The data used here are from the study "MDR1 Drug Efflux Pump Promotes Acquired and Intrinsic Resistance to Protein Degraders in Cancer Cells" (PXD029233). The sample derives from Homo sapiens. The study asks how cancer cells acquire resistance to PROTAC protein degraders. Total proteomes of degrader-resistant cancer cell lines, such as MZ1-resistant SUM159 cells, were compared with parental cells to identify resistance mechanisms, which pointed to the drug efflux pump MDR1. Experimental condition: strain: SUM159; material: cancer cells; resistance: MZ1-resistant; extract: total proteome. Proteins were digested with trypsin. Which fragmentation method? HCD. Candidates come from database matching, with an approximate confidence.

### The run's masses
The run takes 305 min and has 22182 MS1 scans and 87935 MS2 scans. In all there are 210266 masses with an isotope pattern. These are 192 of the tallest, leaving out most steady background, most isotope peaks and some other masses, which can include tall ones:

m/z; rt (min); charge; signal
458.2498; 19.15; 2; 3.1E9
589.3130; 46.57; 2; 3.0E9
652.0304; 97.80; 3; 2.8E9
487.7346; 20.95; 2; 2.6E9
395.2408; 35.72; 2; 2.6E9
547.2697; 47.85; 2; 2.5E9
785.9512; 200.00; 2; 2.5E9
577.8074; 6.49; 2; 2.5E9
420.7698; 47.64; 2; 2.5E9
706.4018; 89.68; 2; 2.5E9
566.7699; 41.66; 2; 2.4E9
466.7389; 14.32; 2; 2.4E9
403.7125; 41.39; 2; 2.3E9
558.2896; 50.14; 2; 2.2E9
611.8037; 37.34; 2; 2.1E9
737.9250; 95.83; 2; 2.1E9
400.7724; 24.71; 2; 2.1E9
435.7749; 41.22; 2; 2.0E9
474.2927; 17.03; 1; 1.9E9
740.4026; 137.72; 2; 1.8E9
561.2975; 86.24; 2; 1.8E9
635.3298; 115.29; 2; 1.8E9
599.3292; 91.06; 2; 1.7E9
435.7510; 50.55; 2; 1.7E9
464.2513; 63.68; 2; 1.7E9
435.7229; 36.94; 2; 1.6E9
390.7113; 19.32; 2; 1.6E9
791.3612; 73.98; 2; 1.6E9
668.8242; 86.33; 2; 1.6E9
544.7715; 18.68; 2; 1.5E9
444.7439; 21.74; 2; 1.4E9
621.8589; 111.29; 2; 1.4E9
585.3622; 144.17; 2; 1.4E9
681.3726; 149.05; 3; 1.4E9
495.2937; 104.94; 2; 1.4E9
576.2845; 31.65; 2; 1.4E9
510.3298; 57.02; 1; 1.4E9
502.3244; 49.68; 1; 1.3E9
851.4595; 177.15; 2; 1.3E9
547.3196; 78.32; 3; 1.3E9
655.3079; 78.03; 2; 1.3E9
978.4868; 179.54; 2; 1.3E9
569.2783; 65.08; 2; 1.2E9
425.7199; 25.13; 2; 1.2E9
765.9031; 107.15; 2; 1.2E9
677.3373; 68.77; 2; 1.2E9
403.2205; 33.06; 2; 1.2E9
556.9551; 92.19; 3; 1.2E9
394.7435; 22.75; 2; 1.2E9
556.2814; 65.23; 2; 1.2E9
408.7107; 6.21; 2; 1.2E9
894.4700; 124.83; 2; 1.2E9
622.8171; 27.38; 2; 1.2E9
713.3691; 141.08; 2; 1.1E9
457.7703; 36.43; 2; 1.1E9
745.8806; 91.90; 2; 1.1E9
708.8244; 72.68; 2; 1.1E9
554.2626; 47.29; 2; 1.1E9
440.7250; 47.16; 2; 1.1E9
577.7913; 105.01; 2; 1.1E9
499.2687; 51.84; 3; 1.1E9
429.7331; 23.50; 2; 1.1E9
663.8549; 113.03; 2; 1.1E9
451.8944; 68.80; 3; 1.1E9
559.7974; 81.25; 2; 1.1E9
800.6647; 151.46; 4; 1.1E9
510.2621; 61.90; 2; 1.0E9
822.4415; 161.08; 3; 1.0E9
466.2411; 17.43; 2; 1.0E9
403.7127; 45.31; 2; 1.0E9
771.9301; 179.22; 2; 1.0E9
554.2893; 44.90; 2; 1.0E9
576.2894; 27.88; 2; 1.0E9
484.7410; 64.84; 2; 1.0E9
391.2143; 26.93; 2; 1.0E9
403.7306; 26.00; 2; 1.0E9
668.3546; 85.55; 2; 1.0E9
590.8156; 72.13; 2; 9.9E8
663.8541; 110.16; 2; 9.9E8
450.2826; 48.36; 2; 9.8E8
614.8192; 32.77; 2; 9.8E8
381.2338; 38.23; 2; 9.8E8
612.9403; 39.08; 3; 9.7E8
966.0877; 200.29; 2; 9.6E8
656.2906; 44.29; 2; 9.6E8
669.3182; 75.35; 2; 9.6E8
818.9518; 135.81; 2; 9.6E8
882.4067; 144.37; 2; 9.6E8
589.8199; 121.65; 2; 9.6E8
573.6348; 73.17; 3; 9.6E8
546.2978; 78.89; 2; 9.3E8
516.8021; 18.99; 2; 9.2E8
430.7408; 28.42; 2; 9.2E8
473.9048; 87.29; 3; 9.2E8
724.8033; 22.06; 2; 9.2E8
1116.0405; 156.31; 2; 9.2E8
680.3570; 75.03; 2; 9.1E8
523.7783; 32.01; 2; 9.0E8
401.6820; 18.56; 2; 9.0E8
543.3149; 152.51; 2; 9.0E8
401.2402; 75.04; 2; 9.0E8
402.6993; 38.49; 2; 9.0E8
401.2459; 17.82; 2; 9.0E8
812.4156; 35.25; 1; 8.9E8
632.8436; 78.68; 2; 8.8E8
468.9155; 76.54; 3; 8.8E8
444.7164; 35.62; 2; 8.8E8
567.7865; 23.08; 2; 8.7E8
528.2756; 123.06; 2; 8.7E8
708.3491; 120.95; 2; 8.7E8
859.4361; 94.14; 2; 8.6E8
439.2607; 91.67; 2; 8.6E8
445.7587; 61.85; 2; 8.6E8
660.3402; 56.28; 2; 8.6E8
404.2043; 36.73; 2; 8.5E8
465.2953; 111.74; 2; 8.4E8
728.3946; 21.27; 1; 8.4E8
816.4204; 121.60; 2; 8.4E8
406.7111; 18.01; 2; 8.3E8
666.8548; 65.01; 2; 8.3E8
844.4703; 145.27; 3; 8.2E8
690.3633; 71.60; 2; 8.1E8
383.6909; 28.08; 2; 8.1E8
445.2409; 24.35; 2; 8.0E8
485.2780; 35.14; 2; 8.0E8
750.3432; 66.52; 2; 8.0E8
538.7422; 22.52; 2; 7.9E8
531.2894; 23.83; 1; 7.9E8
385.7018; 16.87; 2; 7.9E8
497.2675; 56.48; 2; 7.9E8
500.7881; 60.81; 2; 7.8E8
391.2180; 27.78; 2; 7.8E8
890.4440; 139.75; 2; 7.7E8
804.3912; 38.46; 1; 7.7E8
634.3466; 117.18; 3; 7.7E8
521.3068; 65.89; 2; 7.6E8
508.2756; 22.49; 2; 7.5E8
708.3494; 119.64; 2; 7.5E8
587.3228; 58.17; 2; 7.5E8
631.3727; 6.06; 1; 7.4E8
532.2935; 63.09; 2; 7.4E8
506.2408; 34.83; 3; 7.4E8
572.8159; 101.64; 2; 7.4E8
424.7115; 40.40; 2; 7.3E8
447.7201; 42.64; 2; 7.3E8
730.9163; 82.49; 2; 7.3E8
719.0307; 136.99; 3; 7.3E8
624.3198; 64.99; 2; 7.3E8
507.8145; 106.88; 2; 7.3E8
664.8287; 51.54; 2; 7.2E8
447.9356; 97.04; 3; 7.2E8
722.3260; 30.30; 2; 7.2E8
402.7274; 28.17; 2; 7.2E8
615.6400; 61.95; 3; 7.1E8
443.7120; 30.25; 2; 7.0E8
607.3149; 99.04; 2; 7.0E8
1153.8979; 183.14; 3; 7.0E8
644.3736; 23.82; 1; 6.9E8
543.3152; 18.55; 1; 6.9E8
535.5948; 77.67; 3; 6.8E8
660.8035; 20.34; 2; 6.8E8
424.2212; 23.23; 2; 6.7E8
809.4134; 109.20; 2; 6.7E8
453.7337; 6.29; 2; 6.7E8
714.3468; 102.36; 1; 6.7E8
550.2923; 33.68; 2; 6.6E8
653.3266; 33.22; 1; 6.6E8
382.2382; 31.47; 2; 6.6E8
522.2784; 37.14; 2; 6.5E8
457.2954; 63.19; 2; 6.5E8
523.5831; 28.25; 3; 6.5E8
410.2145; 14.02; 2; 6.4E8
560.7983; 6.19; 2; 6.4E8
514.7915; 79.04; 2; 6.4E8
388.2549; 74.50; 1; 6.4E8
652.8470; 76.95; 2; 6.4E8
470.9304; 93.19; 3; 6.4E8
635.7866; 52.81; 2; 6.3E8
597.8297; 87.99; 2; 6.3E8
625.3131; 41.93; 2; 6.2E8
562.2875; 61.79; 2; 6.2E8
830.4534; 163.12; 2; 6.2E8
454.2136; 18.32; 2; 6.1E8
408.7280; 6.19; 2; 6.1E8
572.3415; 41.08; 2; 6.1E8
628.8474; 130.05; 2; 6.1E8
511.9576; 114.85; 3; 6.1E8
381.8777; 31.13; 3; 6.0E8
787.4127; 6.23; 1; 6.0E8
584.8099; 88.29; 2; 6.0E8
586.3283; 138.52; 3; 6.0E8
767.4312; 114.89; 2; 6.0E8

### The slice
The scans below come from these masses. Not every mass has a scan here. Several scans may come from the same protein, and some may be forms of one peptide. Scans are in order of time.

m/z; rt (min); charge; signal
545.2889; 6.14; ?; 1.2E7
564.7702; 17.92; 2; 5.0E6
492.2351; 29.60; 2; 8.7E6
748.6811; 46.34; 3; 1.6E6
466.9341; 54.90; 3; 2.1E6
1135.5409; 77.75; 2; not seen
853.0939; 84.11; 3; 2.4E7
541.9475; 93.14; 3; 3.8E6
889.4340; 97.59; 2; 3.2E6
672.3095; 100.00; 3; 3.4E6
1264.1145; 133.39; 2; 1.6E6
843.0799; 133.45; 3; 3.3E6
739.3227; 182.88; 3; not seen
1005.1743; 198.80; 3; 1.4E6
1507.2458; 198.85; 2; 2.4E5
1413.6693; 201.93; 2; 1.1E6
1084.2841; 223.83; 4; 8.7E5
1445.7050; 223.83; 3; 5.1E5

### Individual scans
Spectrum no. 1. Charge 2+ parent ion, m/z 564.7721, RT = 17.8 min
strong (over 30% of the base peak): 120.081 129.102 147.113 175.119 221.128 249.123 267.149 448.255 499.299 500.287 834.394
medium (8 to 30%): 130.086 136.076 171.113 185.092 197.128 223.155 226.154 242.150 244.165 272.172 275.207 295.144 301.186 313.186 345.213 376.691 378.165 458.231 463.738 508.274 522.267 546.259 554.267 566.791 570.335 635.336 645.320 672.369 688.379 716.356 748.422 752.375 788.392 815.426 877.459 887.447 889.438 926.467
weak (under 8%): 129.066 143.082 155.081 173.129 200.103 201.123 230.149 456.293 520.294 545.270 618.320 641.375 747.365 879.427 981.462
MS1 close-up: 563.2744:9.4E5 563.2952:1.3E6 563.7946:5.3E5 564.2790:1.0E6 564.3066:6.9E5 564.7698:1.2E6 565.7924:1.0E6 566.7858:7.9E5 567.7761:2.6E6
Match: FFSEQQQSK (confident, 99%)
From: Protein PRRC2C (PRRC2C, Q9Y520)
Explained peaks: 120.081 (F immonium), 129.102 (y1-H2O+), 130.086 (y1-NH3+), 147.113 (y1+), 267.149 (a2+), 295.144 (b2+), 618.320 (y5+), 747.365 (y6+), 834.394 (y7+), 981.462 (y8+)

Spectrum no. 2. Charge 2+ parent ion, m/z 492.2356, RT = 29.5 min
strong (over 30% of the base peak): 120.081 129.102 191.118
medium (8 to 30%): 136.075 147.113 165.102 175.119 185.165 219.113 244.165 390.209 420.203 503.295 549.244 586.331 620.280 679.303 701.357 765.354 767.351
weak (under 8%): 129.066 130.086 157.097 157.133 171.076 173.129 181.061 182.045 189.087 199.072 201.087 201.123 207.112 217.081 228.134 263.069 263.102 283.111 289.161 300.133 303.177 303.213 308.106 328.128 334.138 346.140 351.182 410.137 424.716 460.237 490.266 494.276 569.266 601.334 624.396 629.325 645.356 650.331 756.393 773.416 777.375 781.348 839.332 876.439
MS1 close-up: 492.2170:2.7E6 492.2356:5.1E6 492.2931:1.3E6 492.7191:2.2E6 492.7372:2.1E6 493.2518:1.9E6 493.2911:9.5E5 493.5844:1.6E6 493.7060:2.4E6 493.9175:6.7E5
Match: AFDM[Oxidation]ISQR (confident, 99%)
From: PDZ domain-containing protein GIPC1 (GIPC1, O14908)
Explained peaks: 120.081 (F immonium), 173.129 (IS-CO internal), 175.119 (y1+), 191.118 (a2+), 201.123 (IS internal), 219.113 (b2+), 263.069 (DM[Oxidation] internal), 263.102 (FD internal), 303.177 (y2+), 334.138 (b3+), 390.209 (y3+), 410.137 (FDM[Oxidation] internal), 460.237 (prec-CH4SO++), 503.295 (y4+), 586.331 (y5-CH4SO+), 650.331 (y5+), 701.357 (y6-CH4SO+), 765.354 (y6+)
Probably co-isolated: ESFAEMNR (2+, m/z 492.22): 217.081 (b2+), 289.161 (y2+), 420.203 (y3+), 549.244 (y4+), 620.280 (y5+), 767.351 (y6+)

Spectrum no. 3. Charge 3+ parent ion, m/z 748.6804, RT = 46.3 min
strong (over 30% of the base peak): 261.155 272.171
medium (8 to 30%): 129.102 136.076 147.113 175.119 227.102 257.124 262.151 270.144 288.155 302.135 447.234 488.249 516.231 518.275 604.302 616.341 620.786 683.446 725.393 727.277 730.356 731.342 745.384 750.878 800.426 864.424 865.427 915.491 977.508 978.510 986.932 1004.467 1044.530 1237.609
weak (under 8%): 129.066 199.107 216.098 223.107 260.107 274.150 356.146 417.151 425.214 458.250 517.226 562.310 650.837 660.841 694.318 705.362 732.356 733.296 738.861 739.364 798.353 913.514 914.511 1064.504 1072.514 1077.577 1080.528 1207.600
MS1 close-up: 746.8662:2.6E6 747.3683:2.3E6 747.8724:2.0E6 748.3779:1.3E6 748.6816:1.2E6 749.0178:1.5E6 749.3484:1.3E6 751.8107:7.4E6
Match: VRKPEDPEEC[Carbamidomethyl]PEEVYDPR (probable, 90%)
From: PSME3-interacting protein (PSME3IP1, Q9GZU8)
Explained peaks: 136.076 (Y immonium), 175.119 (y1+), 272.171 (y2+), 356.146 (PEE internal), 620.786 (b10++), 725.393 (b6+), 798.353 (b13++), 986.932 (b16++), 1004.467 (y8+), 1080.528 (b9+)

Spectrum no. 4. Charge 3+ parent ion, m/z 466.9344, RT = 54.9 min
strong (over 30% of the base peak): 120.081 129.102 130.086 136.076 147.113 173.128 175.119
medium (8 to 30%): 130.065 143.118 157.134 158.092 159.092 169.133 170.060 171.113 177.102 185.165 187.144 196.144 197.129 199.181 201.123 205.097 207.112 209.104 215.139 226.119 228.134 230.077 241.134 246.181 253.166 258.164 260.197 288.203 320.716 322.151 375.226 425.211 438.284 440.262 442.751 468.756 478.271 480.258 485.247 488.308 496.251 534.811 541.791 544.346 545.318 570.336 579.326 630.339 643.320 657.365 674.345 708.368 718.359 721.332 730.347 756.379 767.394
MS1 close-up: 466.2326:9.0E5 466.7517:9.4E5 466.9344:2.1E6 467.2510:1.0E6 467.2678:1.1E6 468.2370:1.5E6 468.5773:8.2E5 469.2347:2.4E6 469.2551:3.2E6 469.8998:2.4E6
Match: AHRYDLVNLAVK (confident, 99%)
From: Metalloreductase STEAP3 (STEAP3, Q658P3)
Explained peaks: 129.102 (y1-H2O+), 130.086 (y1-NH3+), 136.076 (Y immonium), 147.113 (y1+), 209.104 (b2+), 246.181 (y2+), 322.151 (b5++), 485.247 (b8++), 541.791 (b9++), 544.346 (y5+), 756.379 (b6+)

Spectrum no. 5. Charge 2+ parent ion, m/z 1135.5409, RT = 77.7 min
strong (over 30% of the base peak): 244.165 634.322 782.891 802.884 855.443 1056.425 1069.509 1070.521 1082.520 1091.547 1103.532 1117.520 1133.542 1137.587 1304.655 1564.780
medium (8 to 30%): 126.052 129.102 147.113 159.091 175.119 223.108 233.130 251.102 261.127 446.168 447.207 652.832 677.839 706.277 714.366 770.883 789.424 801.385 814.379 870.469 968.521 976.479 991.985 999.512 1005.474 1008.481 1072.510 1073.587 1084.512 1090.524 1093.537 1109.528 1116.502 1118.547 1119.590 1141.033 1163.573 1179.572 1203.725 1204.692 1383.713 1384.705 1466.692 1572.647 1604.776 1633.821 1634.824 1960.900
Match: M[Oxidation]LWGSDPYPHAEPQQATTPK (probable, 90%)
From: Protein PRRC2C (PRRC2C, Q9Y520)
Explained peaks: 129.102 (y1-H2O+), 147.113 (y1+), 159.091 (W immonium), 233.130 (a2+), 244.165 (y2+), 261.127 (b2+), 446.168 (WGSD internal), 447.207 (b3+), 652.832 (y12++), 782.891 (y14++), 870.469 (y8+), 999.512 (y9+), 1005.474 (y18++), 1103.532 (prec-CH4SO++), 1304.655 (y12+), 1564.780 (y14+)

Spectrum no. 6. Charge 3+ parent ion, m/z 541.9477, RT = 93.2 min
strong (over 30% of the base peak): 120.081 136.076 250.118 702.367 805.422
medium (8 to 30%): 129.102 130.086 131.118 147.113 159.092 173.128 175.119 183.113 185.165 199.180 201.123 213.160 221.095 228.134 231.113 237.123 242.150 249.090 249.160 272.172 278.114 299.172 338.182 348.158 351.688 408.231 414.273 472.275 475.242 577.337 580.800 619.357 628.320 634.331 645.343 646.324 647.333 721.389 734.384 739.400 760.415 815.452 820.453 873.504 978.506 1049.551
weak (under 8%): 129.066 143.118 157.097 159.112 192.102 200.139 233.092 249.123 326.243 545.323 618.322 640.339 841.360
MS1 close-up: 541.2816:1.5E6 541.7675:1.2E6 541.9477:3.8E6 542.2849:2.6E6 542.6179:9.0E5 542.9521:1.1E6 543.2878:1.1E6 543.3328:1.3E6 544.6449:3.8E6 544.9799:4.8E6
Match: M[Oxidation]TVVQAYIGGIHYR (confident, 99%)
From: Plasma membrane calcium-transporting ATPase 4 (ATP2B4, P23634)
Explained peaks: 136.076 (Y immonium), 175.119 (y1+), 221.095 (a2+), 228.134 (IGG internal), 249.090 (b2+), 299.172 (VQA internal), 338.182 (y2+), 348.158 (b3+), 351.688 (y6++), 408.231 (y7++), 475.242 (y3+), 580.800 (y10-NH3++), 645.343 (y5+), 646.324 (b6+), 702.367 (y6+), 815.452 (y7+), 978.506 (y8+), 1049.551 (y9+)

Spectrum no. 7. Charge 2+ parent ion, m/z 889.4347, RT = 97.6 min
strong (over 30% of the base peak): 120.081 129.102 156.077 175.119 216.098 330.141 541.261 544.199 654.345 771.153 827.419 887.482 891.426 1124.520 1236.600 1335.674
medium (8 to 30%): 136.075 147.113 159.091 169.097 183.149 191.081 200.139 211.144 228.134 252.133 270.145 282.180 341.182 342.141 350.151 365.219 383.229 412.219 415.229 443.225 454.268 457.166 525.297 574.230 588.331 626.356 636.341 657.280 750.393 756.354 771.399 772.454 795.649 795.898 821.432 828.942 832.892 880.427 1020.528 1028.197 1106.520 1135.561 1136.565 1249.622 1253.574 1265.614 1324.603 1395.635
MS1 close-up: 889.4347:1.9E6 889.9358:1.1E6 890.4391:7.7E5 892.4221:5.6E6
Match: LPTAEVM[Oxidation]FC[Carbamidomethyl]TLNTHK (probable, 90%)
From: PDZ domain-containing protein GIPC1 (GIPC1, O14908)
Explained peaks: 120.081 (F immonium), 129.102 (y1-H2O+), 147.113 (y1+), 183.149 (a2+), 211.144 (b2+), 365.219 (b4-H2O+), 383.229 (b4+), 832.892 (y14++), 880.427 (prec-H2O++), 1395.635 (y11+)

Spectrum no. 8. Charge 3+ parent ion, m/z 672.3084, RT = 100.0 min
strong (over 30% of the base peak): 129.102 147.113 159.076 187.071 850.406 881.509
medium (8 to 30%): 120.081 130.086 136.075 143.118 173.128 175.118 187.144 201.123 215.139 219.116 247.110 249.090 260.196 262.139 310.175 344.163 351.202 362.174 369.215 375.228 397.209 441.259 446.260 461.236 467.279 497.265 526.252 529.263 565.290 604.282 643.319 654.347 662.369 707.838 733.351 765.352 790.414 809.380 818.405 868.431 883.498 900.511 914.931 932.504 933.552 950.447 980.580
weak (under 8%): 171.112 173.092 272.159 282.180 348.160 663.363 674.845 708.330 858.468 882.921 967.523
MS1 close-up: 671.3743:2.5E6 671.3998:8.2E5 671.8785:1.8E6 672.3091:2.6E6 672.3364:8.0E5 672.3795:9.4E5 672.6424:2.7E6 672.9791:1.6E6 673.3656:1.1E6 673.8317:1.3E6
Match: DAEGLDEIDHAEM[Oxidation]ELRR (confident, 99%)
From: Plasma membrane calcium-transporting ATPase 4 (ATP2B4, P23634)
Explained peaks: 159.076 (a2+), 175.118 (y1+), 187.071 (b2+), 497.265 (y8-CH4SO++), 529.263 (y8++), 643.319 (y10++), 707.838 (y11++), 733.351 (y12-CH4SO++), 765.352 (y12++), 818.405 (y14-CH4SO++), 850.406 (y14++), 914.931 (y15++), 950.447 (y16++)

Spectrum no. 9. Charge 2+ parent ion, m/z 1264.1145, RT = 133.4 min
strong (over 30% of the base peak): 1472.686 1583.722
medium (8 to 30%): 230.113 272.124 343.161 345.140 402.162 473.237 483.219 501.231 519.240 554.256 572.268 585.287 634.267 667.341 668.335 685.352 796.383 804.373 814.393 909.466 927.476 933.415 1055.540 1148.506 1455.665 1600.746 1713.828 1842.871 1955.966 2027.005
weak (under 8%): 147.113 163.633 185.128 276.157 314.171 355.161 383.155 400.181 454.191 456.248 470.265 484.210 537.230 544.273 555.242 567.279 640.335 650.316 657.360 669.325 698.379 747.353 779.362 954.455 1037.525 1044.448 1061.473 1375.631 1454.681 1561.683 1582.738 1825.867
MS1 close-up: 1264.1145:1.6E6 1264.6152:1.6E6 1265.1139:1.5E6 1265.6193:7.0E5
Match: TQDGVALEIQPLNSQEGIDNEEK (confident, 99%)
From: Plasma membrane calcium-transporting ATPase 4 (ATP2B4, P23634)
Explained peaks: 147.113 (y1+), 185.128 (AL internal), 230.113 (b2+), 272.124 (DGV internal), 276.157 (y2+), 314.171 (ALE internal), 343.161 (IDN internal), 345.140 (b3+), 400.181 (QDGV internal), 402.162 (b4+), 473.237 (a5+), 483.219 (b5-H2O+), 501.231 (b5+), 519.240 (y4+), 544.273 (a6+), 554.256 (b6-H2O+), 555.242 (b6-NH3+), 572.268 (b6+), 634.267 (y5+), 657.360 (a7+), 667.341 (b7-H2O+), 685.352 (b7+), 747.353 (y6+), 796.383 (b8-H2O+), 804.373 (y7+), 814.393 (b8+), 909.466 (b9-H2O+), 927.476 (b9+), 933.415 (y8+), 1037.525 (b10-H2O+), 1044.448 (y9-NH3+), 1055.540 (b10+), 1061.473 (y9+), 1148.506 (y10+), 1375.631 (y12+), 1454.681 (y13-H2O+), 1455.665 (y13-NH3+), 1472.686 (y13+), 1582.738 (y14-H2O+), 1583.722 (y14-NH3+), 1600.746 (y14+), 1713.828 (y15+), 1842.871 (y16+), 1955.966 (y17+), 2027.005 (y18+)

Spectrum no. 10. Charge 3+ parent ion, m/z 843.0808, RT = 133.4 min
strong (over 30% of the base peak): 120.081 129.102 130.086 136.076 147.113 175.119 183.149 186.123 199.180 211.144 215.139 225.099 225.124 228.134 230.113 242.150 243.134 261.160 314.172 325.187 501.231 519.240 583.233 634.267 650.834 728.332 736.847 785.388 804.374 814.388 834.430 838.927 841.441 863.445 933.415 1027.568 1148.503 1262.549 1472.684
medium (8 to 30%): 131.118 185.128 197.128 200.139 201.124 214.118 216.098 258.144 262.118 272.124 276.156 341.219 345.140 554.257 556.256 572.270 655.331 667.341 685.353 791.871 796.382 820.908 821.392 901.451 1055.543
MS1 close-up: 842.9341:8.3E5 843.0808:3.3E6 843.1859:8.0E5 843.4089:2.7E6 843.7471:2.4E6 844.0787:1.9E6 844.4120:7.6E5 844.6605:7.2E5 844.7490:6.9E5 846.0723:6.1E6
Same neutral mass as scan 9, in a different charge state and at about the same time. Recurring here: that scan's y1+, y2+, y4+, y5+, y7+, y8+, y10+ and y13+.
Match: TQDGVALEIQPLNSQEGIDNEEK (confident, 99%)
From: Plasma membrane calcium-transporting ATPase 4 (ATP2B4, P23634)
Explained peaks: 129.102 (y1-H2O+), 130.086 (y1-NH3+), 147.113 (y1+), 228.134 (GVA internal), 230.113 (b2+), 258.144 (y2-H2O+), 272.124 (DGV internal), 276.156 (y2+), 314.172 (ALE internal), 325.187 (PLN internal), 341.219 (GVAL internal), 345.140 (b3+), 501.231 (b5+), 519.240 (y4+), 554.257 (b6-H2O+), 572.270 (b6+), 634.267 (y5+), 667.341 (b7-H2O+), 685.353 (b7+), 728.332 (y13-NH3++), 736.847 (y13++), 791.871 (y14-H2O++), 796.382 (b8-H2O+), 804.374 (y7+), 814.388 (b8+), 933.415 (y8+), 1055.543 (b10+), 1148.503 (y10+), 1262.549 (y11+), 1472.684 (y13+)

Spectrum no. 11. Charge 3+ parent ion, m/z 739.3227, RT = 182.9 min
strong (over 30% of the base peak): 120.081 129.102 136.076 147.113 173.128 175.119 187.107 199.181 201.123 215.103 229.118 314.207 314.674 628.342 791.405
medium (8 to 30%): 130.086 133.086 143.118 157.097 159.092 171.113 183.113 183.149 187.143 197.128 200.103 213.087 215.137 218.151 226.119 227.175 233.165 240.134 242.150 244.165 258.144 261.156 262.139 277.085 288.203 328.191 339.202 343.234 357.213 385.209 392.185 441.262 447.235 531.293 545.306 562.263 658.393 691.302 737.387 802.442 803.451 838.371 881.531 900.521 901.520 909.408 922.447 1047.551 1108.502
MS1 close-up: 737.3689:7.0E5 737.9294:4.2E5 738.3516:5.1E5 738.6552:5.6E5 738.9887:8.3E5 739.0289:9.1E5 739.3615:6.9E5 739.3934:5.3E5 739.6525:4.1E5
Match: DVLGMAQDEM[Oxidation]AQAFEDWNK with an M+2 precursor (likely, 80%) or DVLGM[Oxidation]AQDEMAQAFEDWNK with an M+2 precursor (unlikely, 15%)
The site of the modification is ambiguous.
From: 6-phosphogluconate dehydrogenase, decarboxylating (PGD, P52209)
Explained peaks (first sequence): 120.081 (F immonium), 129.102 (y1-H2O+), 130.086 (y1-NH3+), 147.113 (y1+), 159.092 (W immonium), 187.107 (a2+), 215.103 (b2+), 261.156 (y2+), 328.191 (b3+), 357.213 (a4+), 385.209 (b4+), 447.235 (y3+), 562.263 (y4+), 691.302 (y5+), 838.371 (y6+), 909.408 (y7+), 1108.502 (y9+)

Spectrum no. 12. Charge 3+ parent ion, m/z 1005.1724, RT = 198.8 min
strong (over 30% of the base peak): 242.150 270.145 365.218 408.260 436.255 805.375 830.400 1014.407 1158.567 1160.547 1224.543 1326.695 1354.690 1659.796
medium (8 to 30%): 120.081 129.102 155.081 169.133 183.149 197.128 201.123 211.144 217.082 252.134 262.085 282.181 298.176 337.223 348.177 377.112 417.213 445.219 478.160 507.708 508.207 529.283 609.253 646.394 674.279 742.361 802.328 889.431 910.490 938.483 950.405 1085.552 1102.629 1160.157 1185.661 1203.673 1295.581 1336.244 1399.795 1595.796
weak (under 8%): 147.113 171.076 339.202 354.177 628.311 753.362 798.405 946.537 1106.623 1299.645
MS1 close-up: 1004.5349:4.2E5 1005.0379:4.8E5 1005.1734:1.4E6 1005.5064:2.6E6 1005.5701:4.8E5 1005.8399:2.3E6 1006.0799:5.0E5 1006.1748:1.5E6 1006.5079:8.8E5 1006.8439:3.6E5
Match: [Acetyl]-AGVFPYRGPGNPVPGPLAPLPDYM[Oxidation]SEEK (probable, 90%)
From: Pre-mRNA-processing-splicing factor 8 (PRPF8, Q6P2Q9)
Explained peaks: 120.081 (F immonium), 129.102 (y1-H2O+), 147.113 (y1+), 155.081 (GP internal), 169.133 (PV-CO internal), 171.076 (b2+), 183.149 (PL-CO internal), 197.128 (PV internal), 211.144 (PL internal), 217.082 (SE internal), 242.150 (a3+), 252.134 (b3-H2O+), 270.145 (b3+), 282.181 (PLA internal), 339.202 (GPLA internal), 365.218 (PGPL internal), 417.213 (b4+), 436.255 (PGPLA internal), 507.708 (y8++), 628.311 (b12++), 753.362 (y13++), 798.405 (y15-CH4SO++), 802.328 (y6+), 830.400 (y15++), 950.405 (y8-CH4SO+), 1014.407 (y8+), 1158.567 (b11+), 1160.547 (y10-CH4SO+), 1224.543 (y10+), 1295.581 (y11+), 1326.695 (a13+), 1354.690 (b13+), 1595.796 (y15-CH4SO+), 1659.796 (y15+)

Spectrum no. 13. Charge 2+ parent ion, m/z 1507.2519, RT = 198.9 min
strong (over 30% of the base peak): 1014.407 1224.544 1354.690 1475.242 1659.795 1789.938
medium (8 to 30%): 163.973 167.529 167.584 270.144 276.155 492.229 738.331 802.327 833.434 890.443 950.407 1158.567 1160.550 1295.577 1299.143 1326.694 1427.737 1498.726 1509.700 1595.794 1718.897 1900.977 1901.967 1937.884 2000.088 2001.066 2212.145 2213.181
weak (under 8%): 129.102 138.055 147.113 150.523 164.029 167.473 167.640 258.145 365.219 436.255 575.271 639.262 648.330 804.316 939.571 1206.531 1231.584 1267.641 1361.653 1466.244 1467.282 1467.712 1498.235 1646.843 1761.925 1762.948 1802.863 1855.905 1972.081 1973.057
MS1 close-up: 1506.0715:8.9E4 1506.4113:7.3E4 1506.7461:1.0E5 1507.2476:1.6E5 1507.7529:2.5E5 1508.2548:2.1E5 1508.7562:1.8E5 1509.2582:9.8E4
Same neutral mass as scan 12, in a different charge state and at about the same time. Recurring here: scan 12's b11+, b13+, y1+, y6+, y8+, y10+, y11+ and y15+.
Match: [Acetyl]-AGVFPYRGPGNPVPGPLAPLPDYM[Oxidation]SEEK (confident, 99%)
From: Pre-mRNA-processing-splicing factor 8 (PRPF8, Q6P2Q9)
Explained peaks: 129.102 (y1-H2O+), 147.113 (y1+), 258.145 (y2-H2O+), 270.144 (b3+), 276.155 (y2+), 365.219 (PGPL internal), 436.255 (PGPLA internal), 492.229 (y4+), 639.262 (y5+), 738.331 (y6-CH4SO+), 802.327 (y6+), 833.434 (b7+), 890.443 (b8+), 950.407 (y8-CH4SO+), 1014.407 (y8+), 1158.567 (b11+), 1160.550 (y10-CH4SO+), 1206.531 (y10-H2O+), 1224.544 (y10+), 1231.584 (y11-CH4SO+), 1295.577 (y11+), 1299.143 (y24++), 1326.694 (a13+), 1354.690 (b13+), 1475.242 (prec-CH4SO++), 1498.235 (prec-H2O++), 1498.726 (prec-NH3++), 1595.794 (y15-CH4SO+), 1659.795 (y15+), 1718.897 (b17+), 1789.938 (b18+), 1855.905 (y17+), 1972.081 (a20+), 2000.088 (b20+), 2212.145 (b22+)

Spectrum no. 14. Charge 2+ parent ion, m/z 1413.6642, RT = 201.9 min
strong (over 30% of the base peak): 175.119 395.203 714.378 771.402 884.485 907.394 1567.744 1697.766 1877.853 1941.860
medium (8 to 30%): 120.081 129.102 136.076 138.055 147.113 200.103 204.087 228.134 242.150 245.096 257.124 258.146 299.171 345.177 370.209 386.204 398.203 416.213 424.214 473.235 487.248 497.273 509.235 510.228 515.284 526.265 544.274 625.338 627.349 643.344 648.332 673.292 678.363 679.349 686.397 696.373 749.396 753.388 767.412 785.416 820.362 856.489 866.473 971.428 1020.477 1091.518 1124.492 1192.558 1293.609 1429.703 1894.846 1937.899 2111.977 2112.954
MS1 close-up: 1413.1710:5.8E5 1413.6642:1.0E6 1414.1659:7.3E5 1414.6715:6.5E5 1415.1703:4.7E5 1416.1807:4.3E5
Match: AVSTGVQAGIPM[Oxidation]PC[Carbamidomethyl]FTTALSFYDGYR with an M+1 precursor (confident, 98%)
From: 6-phosphogluconate dehydrogenase, decarboxylating (PGD, P52209)
Explained peaks: 120.081 (F immonium), 136.076 (Y immonium), 175.119 (y1+), 200.103 (QA internal), 228.134 (VQ internal), 242.150 (AGI internal), 245.096 (PM[Oxidation] internal), 257.124 (QAG internal), 258.146 (b3+), 299.171 (VQA internal), 345.177 (VSTG internal), 370.209 (QAGI internal), 386.204 (TGVQ internal), 395.203 (y3+), 398.203 (b5-H2O+), 416.213 (b5+), 497.273 (b6-H2O+), 510.228 (y4+), 515.284 (b6+), 625.338 (b7-H2O+), 643.344 (b7+), 673.292 (y5+), 696.373 (b8-H2O+), 714.378 (b8+), 753.388 (b9-H2O+), 771.402 (b9+), 820.362 (y6+), 856.489 (a10+), 866.473 (b10-H2O+), 884.485 (b10+), 907.394 (y7+), 971.428 (y16++), 1020.477 (y8+), 1091.518 (y9+), 1192.558 (y10+), 1293.609 (y11+), 1697.766 (y14+), 1877.853 (y16-CH4SO+), 1941.860 (y16+), 2111.977 (y18+)

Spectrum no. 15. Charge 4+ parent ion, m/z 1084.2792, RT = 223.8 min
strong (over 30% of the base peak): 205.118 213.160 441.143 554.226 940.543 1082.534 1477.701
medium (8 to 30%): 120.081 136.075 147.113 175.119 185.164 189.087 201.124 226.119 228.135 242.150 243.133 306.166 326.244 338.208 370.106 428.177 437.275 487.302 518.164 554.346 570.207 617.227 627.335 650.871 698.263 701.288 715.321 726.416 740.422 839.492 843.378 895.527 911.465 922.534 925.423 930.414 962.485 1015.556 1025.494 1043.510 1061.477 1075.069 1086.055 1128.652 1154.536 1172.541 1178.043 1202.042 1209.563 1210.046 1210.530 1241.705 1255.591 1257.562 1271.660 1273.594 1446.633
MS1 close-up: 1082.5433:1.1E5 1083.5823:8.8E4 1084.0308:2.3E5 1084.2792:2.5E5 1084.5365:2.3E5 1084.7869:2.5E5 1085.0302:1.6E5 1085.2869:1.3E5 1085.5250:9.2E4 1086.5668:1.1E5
Match: VLLLDGEVTPYANTNNNAVDC[Carbamidomethyl]NQVQLPQSDSSLQSLETSV with an M+1 precursor (unlikely, 35%)
From: Plasma membrane calcium-transporting ATPase 4 (ATP2B4, P23634), if the peptide is right
Explained peaks: 136.075 (Y immonium), 185.164 (a2+), 205.118 (y2+), 213.160 (b2+), 306.166 (y3+), 326.244 (b3+), 428.177 (PQSD internal), 518.164 (DC[Carbamidomethyl]NQ internal), 740.422 (b7+), 839.492 (b8+), 940.543 (b9+), 1477.701 (y14+)

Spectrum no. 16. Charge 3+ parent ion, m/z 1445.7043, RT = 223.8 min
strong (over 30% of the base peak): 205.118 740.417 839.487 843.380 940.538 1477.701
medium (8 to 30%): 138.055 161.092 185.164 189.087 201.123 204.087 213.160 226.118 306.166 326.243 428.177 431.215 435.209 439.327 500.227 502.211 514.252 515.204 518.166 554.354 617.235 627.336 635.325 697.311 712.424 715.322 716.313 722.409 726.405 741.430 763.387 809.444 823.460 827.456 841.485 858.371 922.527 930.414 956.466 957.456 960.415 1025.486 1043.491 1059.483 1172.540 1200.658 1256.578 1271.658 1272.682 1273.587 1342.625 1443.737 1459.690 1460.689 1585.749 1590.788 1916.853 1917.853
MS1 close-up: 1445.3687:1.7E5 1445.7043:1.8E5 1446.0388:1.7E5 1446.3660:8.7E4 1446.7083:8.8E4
Match: VLLLDGEVTPYANTNNNAVDC[Carbamidomethyl]NQVQLPQSDSSLQSLETSV with an M+2 precursor (possible, 55%) or VLLLDGEVTPYAN[Deamidated]TNNNAVDC[Carbamidomethyl]NQVQLPQSDSSLQSLETSV with an M+1 precursor (unlikely, 5%) or VLLLDGEVTPYANTNNN[Deamidated]AVDC[Carbamidomethyl]NQVQLPQSDSSLQSLETSV with an M+1 precursor (unlikely, 5%) or VLLLDGEVTPYANTN[Deamidated]NNAVDC[Carbamidomethyl]NQVQLPQSDSSLQSLETSV with an M+1 precursor (unlikely, 5%)
The 1 Da shift has two readings: isotope or deamidation.
From: Plasma membrane calcium-transporting ATPase 4 (ATP2B4, P23634), if the peptide is right
Explained peaks (first sequence): 161.092 (TS-CO internal), 185.164 (a2+), 189.087 (TS internal), 201.123 (VT internal), 205.118 (y2+), 213.160 (b2+), 226.118 (PQ internal), 306.166 (y3+), 326.243 (b3+), 428.177 (PQSD internal), 431.215 (SLET internal), 435.209 (y4+), 439.327 (b4+), 502.211 (C[Carbamidomethyl]NQV internal), 518.166 (DC[Carbamidomethyl]NQ internal), 554.354 (b5+), 635.325 (y6+), 712.424 (a7+), 722.409 (b7-H2O+), 740.417 (b7+), 763.387 (y7+), 839.487 (b8+), 922.527 (b9-H2O+), 940.538 (b9+), 1200.658 (b11+), 1459.690 (y14-H2O+), 1460.689 (y14-H2O+ M+1), 1477.701 (y14+), 1590.788 (y15+)

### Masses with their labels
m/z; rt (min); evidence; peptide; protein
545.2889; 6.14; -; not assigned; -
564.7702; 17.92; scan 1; FFSEQQQSK; PRRC2C
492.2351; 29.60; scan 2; AFDM[Oxidation]ISQR; GIPC1
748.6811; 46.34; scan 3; VRKPEDPEEC[Carbamidomethyl]PEEVYDPR; PSME3IP1
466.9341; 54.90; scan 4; AHRYDLVNLAVK; STEAP3
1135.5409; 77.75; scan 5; M[Oxidation]LWGSDPYPHAEPQQATTPK; PRRC2C
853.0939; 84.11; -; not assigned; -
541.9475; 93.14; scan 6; M[Oxidation]TVVQAYIGGIHYR; ATP2B4
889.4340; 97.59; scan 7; LPTAEVM[Oxidation]FC[Carbamidomethyl]TLNTHK; GIPC1
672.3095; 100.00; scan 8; DAEGLDEIDHAEM[Oxidation]ELRR; ATP2B4
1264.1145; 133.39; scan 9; TQDGVALEIQPLNSQEGIDNEEK; ATP2B4
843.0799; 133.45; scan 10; TQDGVALEIQPLNSQEGIDNEEK; ATP2B4
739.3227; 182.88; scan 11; DVLGMAQDEM[Oxidation]AQAFEDWNK with an M+2 precursor (site uncertain); PGD
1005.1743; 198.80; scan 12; [Acetyl]-AGVFPYRGPGNPVPGPLAPLPDYM[Oxidation]SEEK; PRPF8
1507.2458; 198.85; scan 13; [Acetyl]-AGVFPYRGPGNPVPGPLAPLPDYM[Oxidation]SEEK; PRPF8
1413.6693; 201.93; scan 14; AVSTGVQAGIPM[Oxidation]PC[Carbamidomethyl]FTTALSFYDGYR with an M+1 precursor; PGD
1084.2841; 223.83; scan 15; VLLLDGEVTPYANTNNNAVDC[Carbamidomethyl]NQVQLPQSDSSLQSLETSV with an M+1 precursor (only a guess); ATP2B4, if the peptide is right
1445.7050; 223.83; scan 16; VLLLDGEVTPYANTNNNAVDC[Carbamidomethyl]NQVQLPQSDSSLQSLETSV with an M+2 precursor (uncertain); ATP2B4, if the peptide is right

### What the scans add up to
- Scans 1 and 5: 2 peptides of Protein PRRC2C (PRRC2C, Q9Y520). These scans cover residues 805-824 and 2824-2832 of its 2896 residues.
- Scans 2 and 7: 2 peptides of PDZ domain-containing protein GIPC1 (GIPC1, O14908). These scans cover residues 92-106 and 217-224 of its 333 residues.
- Scans 6, 8, 9 and 10: 3 peptides of Plasma membrane calcium-transporting ATPase 4 (ATP2B4, P23634). These scans cover residues 315-337, 475-488 and 1072-1088 of its 1241 residues. Scans 15 and 16 may belong here too.
- Scans 11 and 14: 2 peptides of 6-phosphogluconate dehydrogenase, decarboxylating (PGD, P52209). These scans cover residues 207-225 and 409-434 of its 483 residues.